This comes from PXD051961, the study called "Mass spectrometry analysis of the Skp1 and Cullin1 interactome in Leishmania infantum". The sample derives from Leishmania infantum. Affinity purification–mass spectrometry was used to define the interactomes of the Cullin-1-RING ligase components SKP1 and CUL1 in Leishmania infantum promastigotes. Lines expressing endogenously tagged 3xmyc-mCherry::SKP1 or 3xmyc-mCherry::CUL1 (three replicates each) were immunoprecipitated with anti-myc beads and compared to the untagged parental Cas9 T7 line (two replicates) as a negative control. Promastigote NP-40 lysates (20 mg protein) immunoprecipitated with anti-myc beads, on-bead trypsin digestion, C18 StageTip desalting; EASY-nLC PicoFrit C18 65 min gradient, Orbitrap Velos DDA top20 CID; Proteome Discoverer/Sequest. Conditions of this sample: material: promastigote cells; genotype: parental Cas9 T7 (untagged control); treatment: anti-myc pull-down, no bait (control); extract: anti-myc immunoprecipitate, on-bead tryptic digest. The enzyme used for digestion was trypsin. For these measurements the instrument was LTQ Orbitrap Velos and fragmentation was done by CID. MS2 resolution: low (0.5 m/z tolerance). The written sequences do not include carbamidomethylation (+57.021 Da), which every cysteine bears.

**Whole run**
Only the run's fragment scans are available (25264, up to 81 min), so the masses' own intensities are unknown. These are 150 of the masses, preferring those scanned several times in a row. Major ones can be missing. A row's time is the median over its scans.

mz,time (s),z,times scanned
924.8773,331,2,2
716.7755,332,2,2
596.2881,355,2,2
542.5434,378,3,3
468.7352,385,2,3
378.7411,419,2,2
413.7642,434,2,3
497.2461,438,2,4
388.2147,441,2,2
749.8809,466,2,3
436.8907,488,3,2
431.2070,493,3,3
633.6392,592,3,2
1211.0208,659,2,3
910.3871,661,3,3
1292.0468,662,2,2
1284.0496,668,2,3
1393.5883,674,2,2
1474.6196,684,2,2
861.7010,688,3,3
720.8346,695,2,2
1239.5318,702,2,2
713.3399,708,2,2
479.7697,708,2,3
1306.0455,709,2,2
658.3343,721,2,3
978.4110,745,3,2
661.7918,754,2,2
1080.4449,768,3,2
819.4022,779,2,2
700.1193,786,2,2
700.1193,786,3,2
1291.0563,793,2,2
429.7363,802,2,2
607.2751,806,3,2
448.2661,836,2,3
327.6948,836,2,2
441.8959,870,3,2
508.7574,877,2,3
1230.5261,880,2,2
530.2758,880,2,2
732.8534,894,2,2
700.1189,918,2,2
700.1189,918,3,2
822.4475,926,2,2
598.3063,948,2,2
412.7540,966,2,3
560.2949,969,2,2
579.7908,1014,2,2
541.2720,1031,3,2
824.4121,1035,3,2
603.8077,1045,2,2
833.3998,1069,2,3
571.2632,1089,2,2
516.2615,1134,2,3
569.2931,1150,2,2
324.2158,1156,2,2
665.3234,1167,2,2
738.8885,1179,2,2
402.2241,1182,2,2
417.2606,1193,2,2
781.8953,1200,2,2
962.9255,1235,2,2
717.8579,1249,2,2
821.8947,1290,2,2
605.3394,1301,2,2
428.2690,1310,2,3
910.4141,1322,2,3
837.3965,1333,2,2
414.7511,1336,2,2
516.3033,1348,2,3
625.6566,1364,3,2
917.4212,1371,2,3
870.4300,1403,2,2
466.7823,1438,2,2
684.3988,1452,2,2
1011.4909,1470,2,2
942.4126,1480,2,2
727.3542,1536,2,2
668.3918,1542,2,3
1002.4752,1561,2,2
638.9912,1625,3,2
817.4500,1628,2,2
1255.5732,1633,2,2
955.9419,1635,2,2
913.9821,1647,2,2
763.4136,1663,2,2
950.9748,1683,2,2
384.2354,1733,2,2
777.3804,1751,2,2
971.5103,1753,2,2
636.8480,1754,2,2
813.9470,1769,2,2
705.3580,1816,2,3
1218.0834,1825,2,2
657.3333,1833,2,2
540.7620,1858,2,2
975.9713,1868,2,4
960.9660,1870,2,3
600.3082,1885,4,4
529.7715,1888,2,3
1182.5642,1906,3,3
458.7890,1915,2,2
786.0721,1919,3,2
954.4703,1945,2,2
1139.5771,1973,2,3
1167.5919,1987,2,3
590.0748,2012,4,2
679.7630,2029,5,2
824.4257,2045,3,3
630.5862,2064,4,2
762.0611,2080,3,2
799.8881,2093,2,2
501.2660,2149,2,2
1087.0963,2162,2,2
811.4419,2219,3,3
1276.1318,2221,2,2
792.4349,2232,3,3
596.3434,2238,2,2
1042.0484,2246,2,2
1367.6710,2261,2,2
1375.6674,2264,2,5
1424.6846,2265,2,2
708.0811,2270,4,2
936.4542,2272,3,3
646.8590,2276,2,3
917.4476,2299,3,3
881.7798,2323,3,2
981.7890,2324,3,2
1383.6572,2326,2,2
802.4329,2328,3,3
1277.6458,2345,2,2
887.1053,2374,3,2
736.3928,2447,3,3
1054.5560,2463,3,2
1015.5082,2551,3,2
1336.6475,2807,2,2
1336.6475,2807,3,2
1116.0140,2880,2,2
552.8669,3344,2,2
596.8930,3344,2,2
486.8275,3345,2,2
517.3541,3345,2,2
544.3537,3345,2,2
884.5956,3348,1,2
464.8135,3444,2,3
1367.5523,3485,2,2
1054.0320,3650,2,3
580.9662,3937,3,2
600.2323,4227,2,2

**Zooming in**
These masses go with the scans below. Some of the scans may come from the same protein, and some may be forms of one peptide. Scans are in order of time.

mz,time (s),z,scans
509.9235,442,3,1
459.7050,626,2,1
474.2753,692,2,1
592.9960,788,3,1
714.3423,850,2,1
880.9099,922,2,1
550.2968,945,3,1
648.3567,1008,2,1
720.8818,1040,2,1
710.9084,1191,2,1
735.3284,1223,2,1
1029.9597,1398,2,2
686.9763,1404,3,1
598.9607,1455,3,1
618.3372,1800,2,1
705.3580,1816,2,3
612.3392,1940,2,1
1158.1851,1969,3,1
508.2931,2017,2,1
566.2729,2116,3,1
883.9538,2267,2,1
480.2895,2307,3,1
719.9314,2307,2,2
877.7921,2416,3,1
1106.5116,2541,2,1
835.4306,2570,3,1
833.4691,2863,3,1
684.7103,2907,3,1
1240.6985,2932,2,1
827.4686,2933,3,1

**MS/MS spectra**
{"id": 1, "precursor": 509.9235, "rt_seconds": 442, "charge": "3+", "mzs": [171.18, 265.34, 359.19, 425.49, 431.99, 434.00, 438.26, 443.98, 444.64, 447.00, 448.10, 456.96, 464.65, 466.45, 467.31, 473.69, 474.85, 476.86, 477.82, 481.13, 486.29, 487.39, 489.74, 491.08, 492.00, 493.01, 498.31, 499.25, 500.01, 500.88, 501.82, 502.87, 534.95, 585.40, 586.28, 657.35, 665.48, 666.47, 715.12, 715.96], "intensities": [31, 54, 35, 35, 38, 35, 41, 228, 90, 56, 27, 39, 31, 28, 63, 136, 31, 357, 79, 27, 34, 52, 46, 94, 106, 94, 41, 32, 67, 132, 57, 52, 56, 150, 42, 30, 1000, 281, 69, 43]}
Assignments:
y7^2: 466.45
y8^2: 534.95
y9^2: 585.40
y10^2: 665.48
y10^3: 443.98
y11^3: 476.86
b3: 359.19
b8-18^2: 491.08
a2: 171.18
Top candidate: VVCTHCLETRPR (confident, 99%)

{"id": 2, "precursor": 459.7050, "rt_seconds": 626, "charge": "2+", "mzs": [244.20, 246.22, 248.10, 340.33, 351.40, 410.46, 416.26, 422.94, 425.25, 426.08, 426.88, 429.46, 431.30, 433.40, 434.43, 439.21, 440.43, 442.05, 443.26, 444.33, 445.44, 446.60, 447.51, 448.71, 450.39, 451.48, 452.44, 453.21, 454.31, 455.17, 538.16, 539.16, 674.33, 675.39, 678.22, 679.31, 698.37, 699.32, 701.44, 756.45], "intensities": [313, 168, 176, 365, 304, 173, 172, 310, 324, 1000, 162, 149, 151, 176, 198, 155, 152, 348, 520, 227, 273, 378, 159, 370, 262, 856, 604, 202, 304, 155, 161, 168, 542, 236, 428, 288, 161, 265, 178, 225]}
Assignments:
y2: 246.22
y4: 538.16
y5: 698.37
Top candidate: YGCYEVK (probable, 90%)

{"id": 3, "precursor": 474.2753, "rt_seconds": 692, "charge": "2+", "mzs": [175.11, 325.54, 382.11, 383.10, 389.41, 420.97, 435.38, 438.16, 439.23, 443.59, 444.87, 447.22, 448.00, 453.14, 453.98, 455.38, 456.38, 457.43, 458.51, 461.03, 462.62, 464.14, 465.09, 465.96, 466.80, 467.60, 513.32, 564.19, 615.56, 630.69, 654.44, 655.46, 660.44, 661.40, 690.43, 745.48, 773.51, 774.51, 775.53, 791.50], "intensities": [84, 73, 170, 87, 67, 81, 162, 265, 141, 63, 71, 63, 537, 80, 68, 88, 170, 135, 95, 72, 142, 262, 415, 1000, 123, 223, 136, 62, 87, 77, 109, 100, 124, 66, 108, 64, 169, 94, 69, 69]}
Assignments:
y1: 175.11
y3: 435.38
y6: 791.50
b4: 513.32
b5: 660.44
b6: 773.51
a6: 745.48
prec-18^2: 465.09
b5 isotope: 661.40
Top candidate: RVQEFLR (confident, 98%)

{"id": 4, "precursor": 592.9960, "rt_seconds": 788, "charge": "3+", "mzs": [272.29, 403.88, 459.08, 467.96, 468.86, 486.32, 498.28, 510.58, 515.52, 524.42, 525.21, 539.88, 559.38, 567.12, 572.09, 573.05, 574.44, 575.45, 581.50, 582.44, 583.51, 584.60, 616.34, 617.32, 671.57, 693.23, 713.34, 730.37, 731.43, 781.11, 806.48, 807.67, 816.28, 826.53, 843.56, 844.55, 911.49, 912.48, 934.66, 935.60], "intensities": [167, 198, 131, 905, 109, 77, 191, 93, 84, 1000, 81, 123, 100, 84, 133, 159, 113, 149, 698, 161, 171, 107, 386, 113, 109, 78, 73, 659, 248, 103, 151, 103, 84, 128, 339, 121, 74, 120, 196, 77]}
Assignments:
y6: 559.38
y7: 616.34
y8: 730.37
y9: 843.56
y10^2: 486.32
y13^2: 671.57
b6: 693.23
b7: 806.48
b7^2: 403.88
b8: 934.66
b8^2: 467.96
b9^2: 524.42
b10^2: 581.50
y8-17: 713.34
b9-18^2: 515.52
y7 isotope: 617.32
y8 isotope: 731.43
y9 isotope: 844.55
b8 isotope: 935.60
Top candidate: KAHVQEIQINGGNVAAK (confident, 99%)

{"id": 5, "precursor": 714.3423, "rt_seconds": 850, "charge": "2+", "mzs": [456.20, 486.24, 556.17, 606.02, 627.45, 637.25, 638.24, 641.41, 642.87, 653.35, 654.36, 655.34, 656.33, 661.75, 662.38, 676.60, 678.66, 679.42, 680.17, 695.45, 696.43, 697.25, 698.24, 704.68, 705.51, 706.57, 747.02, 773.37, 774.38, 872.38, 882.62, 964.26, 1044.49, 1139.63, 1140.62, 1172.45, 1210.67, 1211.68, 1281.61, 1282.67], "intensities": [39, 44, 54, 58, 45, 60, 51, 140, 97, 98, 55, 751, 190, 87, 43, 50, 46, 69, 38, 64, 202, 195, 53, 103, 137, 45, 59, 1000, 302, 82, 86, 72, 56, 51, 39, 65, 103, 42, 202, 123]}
Assignments:
y8: 773.37
y9: 872.38
y11: 1044.49
y12: 1172.45
b6: 556.17
b7: 655.34
b12: 1139.63
b13: 1210.67
b14: 1281.61
b7-18: 637.25
a7: 627.45
prec-18^2: 705.51
b7 isotope: 656.33
y8 isotope: 774.38
b12 isotope: 1140.62
b13 isotope: 1211.68
b14 isotope: 1282.67
Top candidate: AIAQGDVPNDSAAAQ (confident, 99%)

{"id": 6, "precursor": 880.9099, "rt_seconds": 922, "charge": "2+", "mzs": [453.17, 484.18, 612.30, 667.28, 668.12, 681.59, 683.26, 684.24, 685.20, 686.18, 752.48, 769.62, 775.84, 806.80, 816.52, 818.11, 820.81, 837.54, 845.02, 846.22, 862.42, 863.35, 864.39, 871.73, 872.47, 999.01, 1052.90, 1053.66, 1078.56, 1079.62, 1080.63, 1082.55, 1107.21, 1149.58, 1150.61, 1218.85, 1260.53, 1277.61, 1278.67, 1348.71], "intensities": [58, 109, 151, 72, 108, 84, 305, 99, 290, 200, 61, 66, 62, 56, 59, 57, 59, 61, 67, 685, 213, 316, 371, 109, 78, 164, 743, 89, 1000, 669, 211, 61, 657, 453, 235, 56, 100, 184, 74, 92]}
Assignments:
y3: 453.17
y6: 752.48
y9: 1078.56
y10: 1149.58
y11: 1277.61
y12: 1348.71
b5: 484.18
b6: 612.30
b7: 683.26
y7-18: 862.42
y11-17: 1260.53
b9-17: 864.39
b9-18 or y7-17: 863.35
prec-18^2: 871.73
b7 isotope: 684.24
y9 isotope: 1079.62
y10 isotope: 1150.61
y11 isotope: 1278.67
Top candidate: PADEAQAPTQAEVYDR (probable, 90%)

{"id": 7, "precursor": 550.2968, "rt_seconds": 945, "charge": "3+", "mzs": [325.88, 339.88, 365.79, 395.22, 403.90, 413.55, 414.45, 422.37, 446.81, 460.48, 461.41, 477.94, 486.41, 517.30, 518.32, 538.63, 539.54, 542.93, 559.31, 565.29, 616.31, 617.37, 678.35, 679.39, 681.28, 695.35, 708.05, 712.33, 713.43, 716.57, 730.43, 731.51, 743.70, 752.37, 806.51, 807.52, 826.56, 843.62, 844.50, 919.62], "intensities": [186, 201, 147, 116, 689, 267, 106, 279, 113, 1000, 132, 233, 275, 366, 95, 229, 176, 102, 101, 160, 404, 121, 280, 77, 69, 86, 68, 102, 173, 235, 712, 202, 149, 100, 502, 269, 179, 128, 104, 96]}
Compared with scan 4, this peptide measures about 128.10 Da lighter. Recurring here: scan 4's y6, y7, y8, y9 and y10^2. Moved by the same mass, divided by the ion's charge: that scan's b6 to 565.29 (b5 here), b7 to 678.35 (b6 here), b7^2 to 339.88 (b6^2 here), b8 to 806.51 (b7 here), b8^2 to 403.90 (b7^2 here).
Assignments:
y6: 559.31
y7: 616.31
y8: 730.43
y8^2: 365.79
y9: 843.62
y9^2: 422.37
y10^2: 486.41
y11^2: 542.93
b5: 565.29
b6: 678.35
b6^2: 339.88
b7: 806.51
b7^2: 403.90
b8: 919.62
b8^2: 460.48
b9^2: 517.30
b13^2: 681.28
b14^2: 716.57
b15^2: 752.37
y8-17: 713.43
y7 isotope: 617.37
b6 isotope: 679.39
y8 isotope: 731.51
b7 isotope: 807.52
Top candidate: AHVQEIQINGGNVAAK (confident, 99%)

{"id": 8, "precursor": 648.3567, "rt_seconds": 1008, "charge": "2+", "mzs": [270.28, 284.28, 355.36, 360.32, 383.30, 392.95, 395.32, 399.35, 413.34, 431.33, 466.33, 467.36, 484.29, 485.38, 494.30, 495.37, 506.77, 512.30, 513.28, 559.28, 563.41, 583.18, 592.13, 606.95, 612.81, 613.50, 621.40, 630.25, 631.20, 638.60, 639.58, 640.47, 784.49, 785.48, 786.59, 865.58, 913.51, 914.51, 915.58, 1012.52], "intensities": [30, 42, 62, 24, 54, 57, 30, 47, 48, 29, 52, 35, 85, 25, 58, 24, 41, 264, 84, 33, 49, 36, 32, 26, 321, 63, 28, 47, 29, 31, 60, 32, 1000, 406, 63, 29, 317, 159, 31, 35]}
Assignments:
y3: 360.32
y4: 431.33
y5: 559.28
y8: 784.49
y9: 913.51
y10: 1012.52
y10^2: 506.77
y11^2: 563.41
b3: 284.28
b4: 383.30
b5: 512.30
b9: 865.58
y4-18: 413.34
b5-18: 494.30
a4: 355.36
a5: 484.29
b5-18 isotope: 495.37
b5 isotope: 513.28
y8 isotope: 785.48
y9 isotope: 914.51
Top candidate: LGLVEPGAQAGQR (confident, 99%)

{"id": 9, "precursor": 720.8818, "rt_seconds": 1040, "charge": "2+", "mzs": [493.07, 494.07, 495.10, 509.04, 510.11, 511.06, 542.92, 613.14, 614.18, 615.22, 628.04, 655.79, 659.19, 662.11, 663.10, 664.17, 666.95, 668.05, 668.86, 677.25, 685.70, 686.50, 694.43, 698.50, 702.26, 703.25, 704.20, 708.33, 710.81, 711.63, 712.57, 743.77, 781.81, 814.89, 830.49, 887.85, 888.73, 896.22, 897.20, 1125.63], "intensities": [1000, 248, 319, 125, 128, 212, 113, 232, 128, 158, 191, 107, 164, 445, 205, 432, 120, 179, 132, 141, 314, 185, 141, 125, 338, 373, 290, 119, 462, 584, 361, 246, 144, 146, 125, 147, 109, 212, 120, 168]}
Assignments:
y10^2: 542.92
y12^2: 664.17
b5: 613.14
b6-18: 708.33
prec-18^2: 711.63
Top candidate: LDQQQLQQAAAAR (possible, 60%); else EVAARSASAERHR selected as M+1 (unlikely, 15%)
More than one sequence is compatible with the scan.

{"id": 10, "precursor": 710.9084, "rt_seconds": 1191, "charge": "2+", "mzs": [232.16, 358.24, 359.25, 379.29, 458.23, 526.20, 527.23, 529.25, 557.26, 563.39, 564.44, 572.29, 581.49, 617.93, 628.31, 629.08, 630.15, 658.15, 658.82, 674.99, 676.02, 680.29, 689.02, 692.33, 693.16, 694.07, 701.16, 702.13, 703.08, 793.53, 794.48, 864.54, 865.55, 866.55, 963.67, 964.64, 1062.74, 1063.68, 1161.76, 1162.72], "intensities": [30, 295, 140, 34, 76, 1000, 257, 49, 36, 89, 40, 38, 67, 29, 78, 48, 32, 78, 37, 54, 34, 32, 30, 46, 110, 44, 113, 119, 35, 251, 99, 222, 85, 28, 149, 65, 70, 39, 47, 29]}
Assignments:
y7: 793.53
y8: 864.54
y9: 963.67
y10: 1062.74
y11: 1161.76
y11^2: 581.49
b3: 359.25
b4: 458.23
b5: 557.26
b6: 628.31
a2: 232.16
prec-18^2: 702.13
y7 isotope: 794.48
y8 isotope: 865.55
y9 isotope: 964.64
y10 isotope: 1063.68
y11 isotope: 1162.72
Top candidate: CVVVVAPAHVITR (probable, 90%)

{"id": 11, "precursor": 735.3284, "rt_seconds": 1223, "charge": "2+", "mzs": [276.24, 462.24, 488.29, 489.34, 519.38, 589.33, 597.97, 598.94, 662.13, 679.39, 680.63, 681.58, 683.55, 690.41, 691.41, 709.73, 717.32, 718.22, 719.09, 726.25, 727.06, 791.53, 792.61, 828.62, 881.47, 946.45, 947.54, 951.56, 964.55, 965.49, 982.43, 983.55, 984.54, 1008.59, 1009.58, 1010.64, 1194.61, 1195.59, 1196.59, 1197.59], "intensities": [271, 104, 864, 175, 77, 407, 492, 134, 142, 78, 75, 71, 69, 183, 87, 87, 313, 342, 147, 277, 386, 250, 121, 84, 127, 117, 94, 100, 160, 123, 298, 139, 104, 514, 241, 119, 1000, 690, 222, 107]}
Assignments:
y4: 488.29
y5: 589.33
y6: 690.41
y7: 791.53
y8: 951.56
y9: 1008.59
y10: 1194.61
y10^2: 597.97
b2: 276.24
b3: 462.24
b4: 519.38
b5: 679.39
b7: 881.47
b8: 982.43
b8-18: 964.55
prec-18^2: 726.25
y4 isotope: 489.34
y6 isotope: 691.41
y7 isotope: 792.61
b8 isotope: 983.55
y9 isotope: 1009.58
y10 isotope: 1195.59
Top candidate: FQWGCTTTPTDR (confident, 99%)

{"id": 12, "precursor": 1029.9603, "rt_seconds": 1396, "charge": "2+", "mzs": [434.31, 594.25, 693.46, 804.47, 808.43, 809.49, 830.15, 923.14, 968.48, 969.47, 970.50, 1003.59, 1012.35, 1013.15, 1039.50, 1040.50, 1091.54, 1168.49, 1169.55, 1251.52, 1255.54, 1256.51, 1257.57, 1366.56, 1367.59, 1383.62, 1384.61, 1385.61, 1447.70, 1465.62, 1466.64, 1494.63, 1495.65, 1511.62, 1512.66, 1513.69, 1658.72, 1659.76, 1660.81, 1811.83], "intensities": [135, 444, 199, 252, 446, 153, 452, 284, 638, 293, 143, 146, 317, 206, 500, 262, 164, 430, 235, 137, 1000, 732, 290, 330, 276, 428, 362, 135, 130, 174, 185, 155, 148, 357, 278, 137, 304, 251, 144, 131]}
Assignments:
y4: 434.31
y5: 594.25
y6: 693.46
y7: 808.43
y8: 968.48
y9: 1039.50
y10: 1168.49
y11: 1255.54
y12: 1383.62
y13: 1511.62
y14: 1658.72
y14^2: 830.15
y16^2: 923.14
b7: 804.47
b10: 1091.54
b11: 1251.52
b12: 1366.56
b13: 1465.62
b16: 1811.83
y13-17: 1494.63
b13-18: 1447.70
y7 isotope: 809.49
y8 isotope: 969.47
y9 isotope: 1040.50
y10 isotope: 1169.55
y11 isotope: 1256.51
b12 isotope: 1367.59
y12 isotope: 1384.61
b13 isotope: 1466.64
y13-17 isotope: 1495.65
y13 isotope: 1512.66
y14 isotope: 1659.76
Top candidate: VDSVFQQSEACDVCSVTK (confident, 99%)

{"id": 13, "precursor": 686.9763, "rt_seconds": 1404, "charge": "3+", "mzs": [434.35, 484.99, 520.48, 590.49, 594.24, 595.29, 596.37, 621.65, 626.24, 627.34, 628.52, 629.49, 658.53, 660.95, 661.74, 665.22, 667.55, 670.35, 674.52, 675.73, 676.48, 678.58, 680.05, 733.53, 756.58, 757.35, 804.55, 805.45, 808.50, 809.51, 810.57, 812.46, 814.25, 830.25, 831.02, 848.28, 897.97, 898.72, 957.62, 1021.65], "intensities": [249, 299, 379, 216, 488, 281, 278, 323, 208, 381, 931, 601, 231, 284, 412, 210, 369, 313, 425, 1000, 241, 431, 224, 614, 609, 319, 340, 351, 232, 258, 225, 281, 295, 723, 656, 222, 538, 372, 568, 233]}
The same neutral mass as scan 12, in a different charge state and at about the same time. The peaks in common include scan 12's y4, y5, y7 and y14^2.
Assignments:
y4: 434.35
y5: 594.24
y7: 808.50
y8^2: 484.99
y9^2: 520.48
y11^2: 628.52
y13^2: 756.58
y14^2: 830.25
b6: 676.48
b11^2: 626.24
b13^2: 733.53
b7 or b14-18^2: 804.55
Top candidate: VDSVFQQSEACDVCSVTK (confident, 99%)

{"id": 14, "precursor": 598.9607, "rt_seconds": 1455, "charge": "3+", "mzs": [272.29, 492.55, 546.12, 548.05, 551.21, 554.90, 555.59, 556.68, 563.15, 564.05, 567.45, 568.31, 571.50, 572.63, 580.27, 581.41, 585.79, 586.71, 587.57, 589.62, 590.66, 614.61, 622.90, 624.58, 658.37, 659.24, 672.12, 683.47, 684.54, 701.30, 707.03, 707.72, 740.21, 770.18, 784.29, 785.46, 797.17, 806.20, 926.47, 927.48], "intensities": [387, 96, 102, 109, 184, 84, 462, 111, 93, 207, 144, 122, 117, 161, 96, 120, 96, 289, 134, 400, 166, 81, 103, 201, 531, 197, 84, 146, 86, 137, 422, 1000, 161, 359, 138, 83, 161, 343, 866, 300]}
Assignments:
y5: 683.47
y6: 784.29
y10^2: 586.71
y14^2: 806.20
b12^2: 614.61
y4-17: 551.21
b11-18^2: 548.05
a3: 272.29
y6 isotope: 785.46
Top candidate: LADSVHSTSLTDMVYR (probable, 90%)

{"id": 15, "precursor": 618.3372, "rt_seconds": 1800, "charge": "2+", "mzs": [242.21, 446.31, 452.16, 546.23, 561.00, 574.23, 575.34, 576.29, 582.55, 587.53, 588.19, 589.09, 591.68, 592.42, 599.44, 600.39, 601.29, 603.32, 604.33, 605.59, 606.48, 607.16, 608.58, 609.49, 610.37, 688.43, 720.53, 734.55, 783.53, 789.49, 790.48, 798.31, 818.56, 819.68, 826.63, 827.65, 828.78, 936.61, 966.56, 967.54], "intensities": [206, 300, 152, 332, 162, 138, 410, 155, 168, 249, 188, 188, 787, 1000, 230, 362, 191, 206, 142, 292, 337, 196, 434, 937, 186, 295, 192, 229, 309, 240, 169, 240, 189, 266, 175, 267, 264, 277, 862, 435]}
Assignments:
y4: 446.31
y5: 575.34
y6: 688.43
y7: 789.49
y8: 936.61
b7: 790.48
prec-18^2: 609.49
y5 isotope: 576.29
Top candidate: LGEFTLEGITR (confident, 99%)

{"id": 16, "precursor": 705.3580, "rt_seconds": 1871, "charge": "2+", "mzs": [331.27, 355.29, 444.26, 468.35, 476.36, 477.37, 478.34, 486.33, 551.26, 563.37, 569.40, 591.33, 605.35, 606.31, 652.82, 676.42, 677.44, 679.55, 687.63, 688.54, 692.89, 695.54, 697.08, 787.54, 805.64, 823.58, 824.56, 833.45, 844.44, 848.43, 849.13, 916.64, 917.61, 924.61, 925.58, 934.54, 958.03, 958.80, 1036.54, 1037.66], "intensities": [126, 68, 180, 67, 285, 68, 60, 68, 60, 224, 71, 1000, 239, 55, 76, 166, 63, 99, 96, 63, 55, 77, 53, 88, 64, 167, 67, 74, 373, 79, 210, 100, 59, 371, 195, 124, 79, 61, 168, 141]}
Assignments:
y4: 476.36
y5: 605.35
y6: 676.42
y7: 823.58
y8: 924.61
y9: 1037.66
b5: 486.33
b8: 805.64
b9: 934.54
b4-18: 355.29
b5-18: 468.35
b6-18: 569.40
b8-18: 787.54
b9-18: 916.64
y4 isotope: 477.37
y5 isotope: 606.31
y6 isotope: 677.44
y7 isotope: 824.56
b9-18 isotope: 917.61
y8 isotope: 925.58
Top candidate: EGSVITFAEPFGR (confident, 99%)

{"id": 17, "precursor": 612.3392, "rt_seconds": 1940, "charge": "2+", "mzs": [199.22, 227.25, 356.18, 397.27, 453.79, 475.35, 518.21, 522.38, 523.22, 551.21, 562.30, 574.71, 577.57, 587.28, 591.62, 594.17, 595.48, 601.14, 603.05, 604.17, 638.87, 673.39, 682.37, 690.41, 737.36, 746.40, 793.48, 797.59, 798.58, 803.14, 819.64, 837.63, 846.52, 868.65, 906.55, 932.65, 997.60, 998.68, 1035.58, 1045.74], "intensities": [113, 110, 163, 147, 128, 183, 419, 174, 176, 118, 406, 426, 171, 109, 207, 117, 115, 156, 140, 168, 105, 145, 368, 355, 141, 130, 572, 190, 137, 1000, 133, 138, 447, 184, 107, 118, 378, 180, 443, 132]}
Assignments:
y4: 522.38
y6: 797.59
y7: 868.65
y8: 997.60
b2: 227.25
b3: 356.18
a2: 199.22
y8 isotope: 998.68
Top candidate: LLEAFQFVEK (confident, 98%)

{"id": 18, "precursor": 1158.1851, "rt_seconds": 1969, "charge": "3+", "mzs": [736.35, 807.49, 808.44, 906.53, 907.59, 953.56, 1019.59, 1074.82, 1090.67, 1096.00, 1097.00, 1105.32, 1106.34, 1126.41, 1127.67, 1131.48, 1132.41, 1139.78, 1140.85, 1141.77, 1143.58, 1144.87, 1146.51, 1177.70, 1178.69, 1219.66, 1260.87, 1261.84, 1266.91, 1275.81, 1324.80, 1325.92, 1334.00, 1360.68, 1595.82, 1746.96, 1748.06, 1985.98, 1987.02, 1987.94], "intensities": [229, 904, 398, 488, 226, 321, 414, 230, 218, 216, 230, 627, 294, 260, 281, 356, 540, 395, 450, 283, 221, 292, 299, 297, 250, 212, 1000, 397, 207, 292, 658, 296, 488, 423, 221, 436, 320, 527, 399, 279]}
Assignments:
y6: 736.35
y7: 807.49
y8: 906.53
y9: 1019.59
y10: 1090.67
y11: 1177.70
y15: 1595.82
y23^2: 1260.87
b9: 953.56
b25^2: 1334.00
b21-18^2: 1139.78
b25-18^2: 1324.80
y7 isotope: 808.44
y8 isotope: 907.59
y11 isotope: 1178.69
Top candidate: SAEKDTYGTPVQQLTEEDGDMSALVANCEDAK (probable, 90%)

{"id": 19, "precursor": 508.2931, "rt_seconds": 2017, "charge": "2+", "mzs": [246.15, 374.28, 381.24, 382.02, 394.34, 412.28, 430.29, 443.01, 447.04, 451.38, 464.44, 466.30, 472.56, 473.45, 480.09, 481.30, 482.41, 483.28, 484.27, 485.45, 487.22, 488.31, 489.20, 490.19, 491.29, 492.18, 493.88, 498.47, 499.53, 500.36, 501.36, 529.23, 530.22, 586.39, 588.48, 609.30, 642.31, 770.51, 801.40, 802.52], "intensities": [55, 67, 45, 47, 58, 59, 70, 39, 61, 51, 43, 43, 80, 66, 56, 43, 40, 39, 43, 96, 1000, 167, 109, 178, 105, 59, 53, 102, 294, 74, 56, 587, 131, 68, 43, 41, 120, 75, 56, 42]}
Assignments:
y2: 246.15
y3: 374.28
y4: 487.22
y5: 586.39
b5: 430.29
b6: 529.23
b7: 642.31
b8: 770.51
b5-18: 412.28
prec-18^2: 499.53
y4 isotope: 488.31
b6 isotope: 530.22
Top candidate: TAVSAVLQNI (probable, 90%)

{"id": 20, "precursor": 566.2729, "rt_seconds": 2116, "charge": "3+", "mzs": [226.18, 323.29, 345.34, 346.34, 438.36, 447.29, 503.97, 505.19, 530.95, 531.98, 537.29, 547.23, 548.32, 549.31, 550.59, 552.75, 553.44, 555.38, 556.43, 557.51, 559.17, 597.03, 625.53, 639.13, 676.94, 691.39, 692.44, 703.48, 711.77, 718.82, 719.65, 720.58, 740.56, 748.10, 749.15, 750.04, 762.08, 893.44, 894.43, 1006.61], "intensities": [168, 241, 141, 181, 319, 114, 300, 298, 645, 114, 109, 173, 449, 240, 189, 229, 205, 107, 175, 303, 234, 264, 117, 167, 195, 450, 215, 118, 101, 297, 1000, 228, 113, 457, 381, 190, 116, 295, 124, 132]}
Assignments:
y3: 345.34
y5: 691.39
y5^2: 346.34
y7^2: 438.36
y9^2: 555.38
b8: 893.44
b8^2: 447.29
b9: 1006.61
b9^2: 503.97
b10^2: 597.03
b11^2: 676.94
b13^2: 762.08
y5 isotope: 692.44
b8 isotope: 894.43
Top candidate: LSEEEYAALWCGLR (confident, 99%)

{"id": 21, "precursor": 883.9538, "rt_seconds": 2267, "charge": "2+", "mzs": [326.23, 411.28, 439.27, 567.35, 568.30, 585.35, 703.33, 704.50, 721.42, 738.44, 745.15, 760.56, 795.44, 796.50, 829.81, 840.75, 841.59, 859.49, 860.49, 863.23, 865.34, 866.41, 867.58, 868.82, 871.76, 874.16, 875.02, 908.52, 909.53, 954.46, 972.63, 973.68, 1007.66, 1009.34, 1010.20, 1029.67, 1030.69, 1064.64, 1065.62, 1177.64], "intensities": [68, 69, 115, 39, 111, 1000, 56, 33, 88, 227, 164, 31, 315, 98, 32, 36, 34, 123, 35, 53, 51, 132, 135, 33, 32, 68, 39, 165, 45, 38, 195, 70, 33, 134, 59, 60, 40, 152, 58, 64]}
Assignments:
y6: 738.44
y7: 795.44
y8: 908.52
y9: 1007.66
y10: 1064.64
y11: 1177.64
y14^2: 745.15
b6: 703.33
b7: 760.56
b8: 859.49
b9: 972.63
b10: 1029.67
y6-17: 721.42
b6 isotope: 704.50
y7 isotope: 796.50
b8 isotope: 860.49
y8 isotope: 909.53
b9 isotope: 973.68
b10 isotope: 1030.69
y10 isotope: 1065.62
Top candidate: DYPTLLGVIGPYSDTR (probable, 90%)

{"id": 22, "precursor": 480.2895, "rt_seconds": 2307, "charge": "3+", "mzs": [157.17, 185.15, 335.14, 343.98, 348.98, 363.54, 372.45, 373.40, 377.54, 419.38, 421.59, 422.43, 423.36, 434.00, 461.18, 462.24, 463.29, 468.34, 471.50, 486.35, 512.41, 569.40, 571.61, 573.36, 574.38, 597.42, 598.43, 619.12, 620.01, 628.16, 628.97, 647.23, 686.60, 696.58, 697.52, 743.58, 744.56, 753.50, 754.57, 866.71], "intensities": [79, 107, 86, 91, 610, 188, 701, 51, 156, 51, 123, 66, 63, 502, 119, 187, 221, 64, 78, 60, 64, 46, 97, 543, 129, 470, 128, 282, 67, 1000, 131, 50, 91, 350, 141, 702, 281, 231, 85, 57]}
Assignments:
y4: 486.35
y5: 573.36
y6: 686.60
y6^2: 343.98
y7: 743.58
y7^2: 372.45
y11^2: 571.61
y12^2: 628.16
b2: 185.15
b6: 597.42
b7: 696.58
b7^2: 348.98
b8: 753.50
b8^2: 377.54
b9: 866.71
b9^2: 434.00
y12-18^2: 619.12
a2: 157.17
a6: 569.40
y5 isotope: 574.38
b6 isotope: 598.43
b7 isotope: 697.52
y7 isotope: 744.56
b8 isotope: 754.57
Top candidate: AIIADLVGLSPLEK (confident, 99%)

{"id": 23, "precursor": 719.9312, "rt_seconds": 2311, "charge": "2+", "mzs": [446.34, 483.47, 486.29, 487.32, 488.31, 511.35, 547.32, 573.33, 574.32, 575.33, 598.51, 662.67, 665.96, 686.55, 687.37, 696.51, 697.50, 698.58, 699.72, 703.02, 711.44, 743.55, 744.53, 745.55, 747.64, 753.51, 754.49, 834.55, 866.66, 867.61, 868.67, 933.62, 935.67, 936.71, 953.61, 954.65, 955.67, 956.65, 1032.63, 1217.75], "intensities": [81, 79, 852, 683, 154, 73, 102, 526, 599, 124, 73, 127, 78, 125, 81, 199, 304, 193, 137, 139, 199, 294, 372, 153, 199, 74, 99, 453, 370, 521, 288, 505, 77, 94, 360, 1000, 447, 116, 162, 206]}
Same neutral mass as scan 22, in a different charge state and at about the same time. The peaks in common include that scan's b7, b8, b9, y4, y5, y6 and y7.
Assignments:
y4: 486.29
y5: 573.33
y6: 686.55
y7: 743.55
y9: 955.67
b7: 696.51
b8: 753.51
b9: 866.66
b10: 953.61
b10-18: 935.67
b11-18: 1032.63
y9 isotope: 956.65
Top candidate: AIIADLVGLSPLEK (probable, 90%)

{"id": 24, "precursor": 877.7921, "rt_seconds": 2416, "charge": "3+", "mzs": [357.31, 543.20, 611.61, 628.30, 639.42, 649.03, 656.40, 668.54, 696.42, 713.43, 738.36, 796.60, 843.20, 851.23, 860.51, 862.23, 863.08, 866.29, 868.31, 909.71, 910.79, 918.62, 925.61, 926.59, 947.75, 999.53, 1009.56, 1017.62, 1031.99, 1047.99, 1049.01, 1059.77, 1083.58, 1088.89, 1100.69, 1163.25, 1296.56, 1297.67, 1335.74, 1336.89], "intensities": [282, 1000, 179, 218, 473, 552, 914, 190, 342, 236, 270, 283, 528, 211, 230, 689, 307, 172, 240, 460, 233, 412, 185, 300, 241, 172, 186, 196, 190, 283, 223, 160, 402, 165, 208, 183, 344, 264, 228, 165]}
Assignments:
y6: 738.36
y8: 999.53
y9: 1100.69
y11: 1296.56
y11^2: 649.03
y15^2: 862.23
y16^2: 918.62
b7: 796.60
b8: 909.71
b12: 1335.74
b12^2: 668.54
b17^2: 947.75
b19^2: 1047.99
b20^2: 1083.58
b21^2: 1163.25
y7-17: 868.31
b8 isotope: 910.79
y11 isotope: 1297.67
b12 isotope: 1336.89
Top candidate: KLNDIIVLPELSPVTNFAEACCK (probable, 90%)

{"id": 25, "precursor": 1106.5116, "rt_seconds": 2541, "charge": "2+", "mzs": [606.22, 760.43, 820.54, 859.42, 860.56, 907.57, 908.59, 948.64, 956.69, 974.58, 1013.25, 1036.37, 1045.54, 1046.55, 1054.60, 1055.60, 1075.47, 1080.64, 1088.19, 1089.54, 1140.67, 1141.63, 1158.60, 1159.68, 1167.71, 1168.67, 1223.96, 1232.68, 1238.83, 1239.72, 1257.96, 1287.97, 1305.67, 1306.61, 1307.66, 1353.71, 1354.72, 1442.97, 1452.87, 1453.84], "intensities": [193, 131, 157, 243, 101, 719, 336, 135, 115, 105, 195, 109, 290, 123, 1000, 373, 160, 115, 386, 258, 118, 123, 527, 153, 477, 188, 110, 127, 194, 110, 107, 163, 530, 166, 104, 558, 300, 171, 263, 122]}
Assignments:
y5: 606.22
y7: 820.54
y8: 907.57
y9: 1054.60
y10: 1167.71
y11: 1238.83
y12: 1353.71
y13: 1452.87
b7: 760.43
b8: 859.42
b9: 974.58
b10: 1045.54
b11: 1158.60
b12: 1305.67
b11-18: 1140.67
b8 isotope: 860.56
y8 isotope: 908.59
b10 isotope: 1046.55
y9 isotope: 1055.60
b11 isotope: 1159.68
y10 isotope: 1168.67
y11 isotope: 1239.72
b12 isotope: 1306.61
y12 isotope: 1354.72
y13 isotope: 1453.84
Top candidate: DALSDEEVDALFSTLDTENK (confident, 99%)

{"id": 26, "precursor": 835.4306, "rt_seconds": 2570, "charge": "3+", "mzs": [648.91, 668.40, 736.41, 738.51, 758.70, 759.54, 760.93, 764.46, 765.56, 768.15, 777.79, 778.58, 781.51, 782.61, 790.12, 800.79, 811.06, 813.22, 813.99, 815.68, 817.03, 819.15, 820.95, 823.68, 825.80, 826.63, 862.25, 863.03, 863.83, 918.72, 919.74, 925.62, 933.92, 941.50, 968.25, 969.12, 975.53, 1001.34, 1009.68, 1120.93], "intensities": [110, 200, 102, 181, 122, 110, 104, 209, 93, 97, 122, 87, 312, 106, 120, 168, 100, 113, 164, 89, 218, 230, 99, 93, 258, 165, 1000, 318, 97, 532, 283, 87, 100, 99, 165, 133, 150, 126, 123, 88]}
Assignments:
y6: 738.51
y11^2: 648.91
y15^2: 862.25
y16^2: 918.72
y17^2: 968.25
b6: 668.40
b7: 781.51
b7-17: 764.46
b7-17 isotope: 765.56
b7 isotope: 782.61
Top candidate: LNDIIVLPELSPVTNFAEACCK selected as M+1 (likely, 80%)

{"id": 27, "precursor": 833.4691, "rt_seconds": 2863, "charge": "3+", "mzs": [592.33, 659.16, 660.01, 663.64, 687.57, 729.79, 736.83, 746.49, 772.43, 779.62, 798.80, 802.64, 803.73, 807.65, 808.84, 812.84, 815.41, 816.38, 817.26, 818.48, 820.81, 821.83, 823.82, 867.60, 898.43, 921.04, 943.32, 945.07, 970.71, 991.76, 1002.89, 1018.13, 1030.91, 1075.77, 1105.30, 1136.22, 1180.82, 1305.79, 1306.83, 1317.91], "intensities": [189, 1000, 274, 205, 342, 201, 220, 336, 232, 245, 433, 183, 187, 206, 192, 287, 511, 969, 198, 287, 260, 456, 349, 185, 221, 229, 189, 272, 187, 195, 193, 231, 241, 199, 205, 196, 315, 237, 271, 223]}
Assignments: no ion series assigned
Top candidate: no peptide assigned

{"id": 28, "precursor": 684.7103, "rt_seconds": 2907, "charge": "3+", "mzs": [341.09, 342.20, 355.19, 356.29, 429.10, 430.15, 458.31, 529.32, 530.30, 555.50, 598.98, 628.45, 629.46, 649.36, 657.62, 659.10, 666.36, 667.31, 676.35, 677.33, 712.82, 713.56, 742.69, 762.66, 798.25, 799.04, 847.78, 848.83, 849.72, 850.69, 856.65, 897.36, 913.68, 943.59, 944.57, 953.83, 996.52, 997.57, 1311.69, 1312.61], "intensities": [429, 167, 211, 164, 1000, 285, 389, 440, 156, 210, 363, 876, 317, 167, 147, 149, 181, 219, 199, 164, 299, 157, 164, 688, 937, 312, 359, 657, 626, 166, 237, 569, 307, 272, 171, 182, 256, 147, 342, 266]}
Assignments:
y4: 458.31
y5: 529.32
y6: 628.45
y8: 856.65
y8^2: 429.10
y9: 943.59
y14^2: 742.69
y16^2: 848.83
y17^2: 913.68
b9: 996.52
b10^2: 555.50
b11^2: 598.98
b12: 1311.69
b13^2: 712.82
b14^2: 762.66
b15^2: 798.25
b16^2: 847.78
b17^2: 897.36
b18^2: 953.83
y5 isotope: 530.30
y6 isotope: 629.46
y9 isotope: 944.57
b9 isotope: 997.57
b12 isotope: 1312.61
Top candidate: IIEPDPTDDLSDIVAVVLK (confident, 99%)

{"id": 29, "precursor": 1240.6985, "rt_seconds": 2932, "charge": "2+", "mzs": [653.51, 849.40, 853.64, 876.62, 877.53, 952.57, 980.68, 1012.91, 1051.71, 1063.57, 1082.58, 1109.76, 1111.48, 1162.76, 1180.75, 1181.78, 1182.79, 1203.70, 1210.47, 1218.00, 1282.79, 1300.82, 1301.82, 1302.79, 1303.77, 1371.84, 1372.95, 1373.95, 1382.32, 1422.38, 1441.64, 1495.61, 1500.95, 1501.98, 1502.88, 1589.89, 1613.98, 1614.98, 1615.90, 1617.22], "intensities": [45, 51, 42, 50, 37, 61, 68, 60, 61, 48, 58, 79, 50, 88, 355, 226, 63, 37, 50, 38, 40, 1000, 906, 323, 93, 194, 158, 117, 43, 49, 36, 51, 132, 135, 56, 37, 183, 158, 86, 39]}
Assignments:
y8: 876.62
y11: 1203.70
y12: 1300.82
y13: 1371.84
y14: 1500.95
y15: 1613.98
y19^2: 1012.91
b6: 653.51
b9: 980.68
b10: 1109.76
b11: 1180.75
y12-18: 1282.79
b11-18: 1162.76
a9: 952.57
b11 isotope: 1181.78
y12 isotope: 1301.82
y13 isotope: 1372.95
y14 isotope: 1501.98
y15 isotope: 1614.98
Top candidate: EVVEPVTILEAPPMVIVGIVGYR (probable, 90%)

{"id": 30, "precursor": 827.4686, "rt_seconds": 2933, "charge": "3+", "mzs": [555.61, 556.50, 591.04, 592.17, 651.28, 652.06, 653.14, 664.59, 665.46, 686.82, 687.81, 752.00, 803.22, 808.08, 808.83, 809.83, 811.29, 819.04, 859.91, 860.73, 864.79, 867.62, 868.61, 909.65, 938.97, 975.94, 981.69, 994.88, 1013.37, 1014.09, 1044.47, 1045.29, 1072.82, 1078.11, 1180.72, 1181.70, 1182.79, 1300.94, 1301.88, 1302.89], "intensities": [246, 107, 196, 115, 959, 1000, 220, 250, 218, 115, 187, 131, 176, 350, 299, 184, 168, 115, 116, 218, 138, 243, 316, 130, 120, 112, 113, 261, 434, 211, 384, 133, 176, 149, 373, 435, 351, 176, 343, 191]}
Assignments:
y6: 664.59
y9: 975.94
y12: 1300.94
y12^2: 651.28
y13^2: 686.82
b8: 867.62
b11: 1180.72
b11^2: 591.04
b15^2: 803.22
b16^2: 859.91
Top candidate: EVVEPVTILEAPPMVIVGIVGYR (probable, 90%)

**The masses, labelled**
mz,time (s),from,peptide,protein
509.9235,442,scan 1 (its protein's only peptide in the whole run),VVCTHCLETRPR,Zn-finger_in_Ran_binding_protein_and_others_-_putative (A0A6L0XZL3) (rests on one peptide)
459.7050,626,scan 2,YGCYEVK,RAC-B2
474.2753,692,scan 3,RVQEFLR,60S_ribosomal_protein_L36_-_putative (A0A6L0XMU3)
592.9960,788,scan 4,KAHVQEIQINGGNVAAK,Ribosomal_protein_L3_-_putative (A0A6L0XSA3)
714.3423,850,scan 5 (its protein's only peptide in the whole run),AIAQGDVPNDSAAAQ,RGG-containing_protein_2_-_putative (A0A6L0XML8) (rests on one peptide)
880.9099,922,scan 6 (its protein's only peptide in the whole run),PADEAQAPTQAEVYDR,Alkylglycerone-phosphate synthase (A0A6L0XJG1) (rests on one peptide)
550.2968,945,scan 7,AHVQEIQINGGNVAAK,Ribosomal_protein_L3_-_putative (A0A6L0XSA3)
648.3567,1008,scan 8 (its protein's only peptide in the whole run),LGLVEPGAQAGQR,40S_ribosomal_protein_S19-like_protein (A0A6L0XU52) (rests on one peptide)
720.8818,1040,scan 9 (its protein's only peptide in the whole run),LDQQQLQQAAAAR (uncertain),"Leucine_Rich_repeat_-_putative (A4HUZ8), if the peptide is right (rests on one peptide)"
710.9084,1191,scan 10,CVVVVAPAHVITR,I/6_autoantigen-like_protein (A0A6L0XF94)
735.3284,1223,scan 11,FQWGCTTTPTDR,RAC-B2
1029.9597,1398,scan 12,VDSVFQQSEACDVCSVTK,Ribosomal_protein_L3_-_putative (A0A6L0XSA3)
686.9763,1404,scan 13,VDSVFQQSEACDVCSVTK,Ribosomal_protein_L3_-_putative (A0A6L0XSA3)
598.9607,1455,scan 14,LADSVHSTSLTDMVYR,RAC-B2
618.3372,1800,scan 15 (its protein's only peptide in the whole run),LGEFTLEGITR,Heat_shock_protein_70_-_putative (A0A6L0XJ34) (rests on one peptide)
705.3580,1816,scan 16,EGSVITFAEPFGR,RAC-B2
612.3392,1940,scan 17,LLEAFQFVEK,thioredoxin-dependent peroxiredoxin (A4HWK5)
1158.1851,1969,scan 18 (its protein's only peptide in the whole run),SAEKDTYGTPVQQLTEEDGDMSALVANCEDAK,Hypothetical_protein_-_conserved (A0A6L0XFL6) (rests on one peptide)
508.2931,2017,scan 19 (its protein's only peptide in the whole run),TAVSAVLQNI,propanoyl-CoA C-acyltransferase (A4I0C0) (rests on one peptide)
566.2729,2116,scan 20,LSEEEYAALWCGLR,RAC-B2
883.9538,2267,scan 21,DYPTLLGVIGPYSDTR,RAC-B2
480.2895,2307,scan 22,AIIADLVGLSPLEK,60S_ribosomal_protein_L36_-_putative (A0A6L0XMU3)
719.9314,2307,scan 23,AIIADLVGLSPLEK,60S_ribosomal_protein_L36_-_putative (A0A6L0XMU3)
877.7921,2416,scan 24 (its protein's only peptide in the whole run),KLNDIIVLPELSPVTNFAEACCK,U2_splicing_auxiliary_factor_-_putative (A0A6L0WH06) (rests on one peptide)
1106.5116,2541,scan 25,DALSDEEVDALFSTLDTENK,I/6_autoantigen-like_protein (A0A6L0XF94)
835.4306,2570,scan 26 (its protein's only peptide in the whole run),LNDIIVLPELSPVTNFAEACCK selected as M+1 (uncertain),"U2_splicing_auxiliary_factor_-_putative (A0A6L0WH06), if the peptide is right (rests on one peptide)"
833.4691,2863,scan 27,unknown,-
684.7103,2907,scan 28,IIEPDPTDDLSDIVAVVLK,RAC-B2
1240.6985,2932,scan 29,EVVEPVTILEAPPMVIVGIVGYR,Ribosomal_protein_L3_-_putative (A0A6L0XSA3)
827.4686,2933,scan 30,EVVEPVTILEAPPMVIVGIVGYR,Ribosomal_protein_L3_-_putative (A0A6L0XSA3)

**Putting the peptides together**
- Scans 2, 11, 14, 16, 20, 21 and 28: 7 peptides of adenylate cyclase (RAC-B2, A4HX85). These scans cover residues 111-129, 133-148, 803-843, 976-982 and 1044-1057 of its 1399 residues.
- Scans 3, 22 and 23: 2 peptides of 60S_ribosomal_protein_L36_-_putative (LINF_210013000, A0A6L0XMU3). These scans cover residues 45-65 of its 105 residues.
- Scans 4, 7, 12, 13, 29 and 30: 4 peptides of Ribosomal_protein_L3_-_putative (LINF_320038800, A0A6L0XSA3). These scans cover residues 71-93, 180-196 and 210-227 of its 419 residues.
- Scans 10 and 25: 2 peptides of I/6_autoantigen-like_protein (LINF_220020700, A0A6L0XF94). These scans cover residues 82-94 and 109-128 of its 207 residues.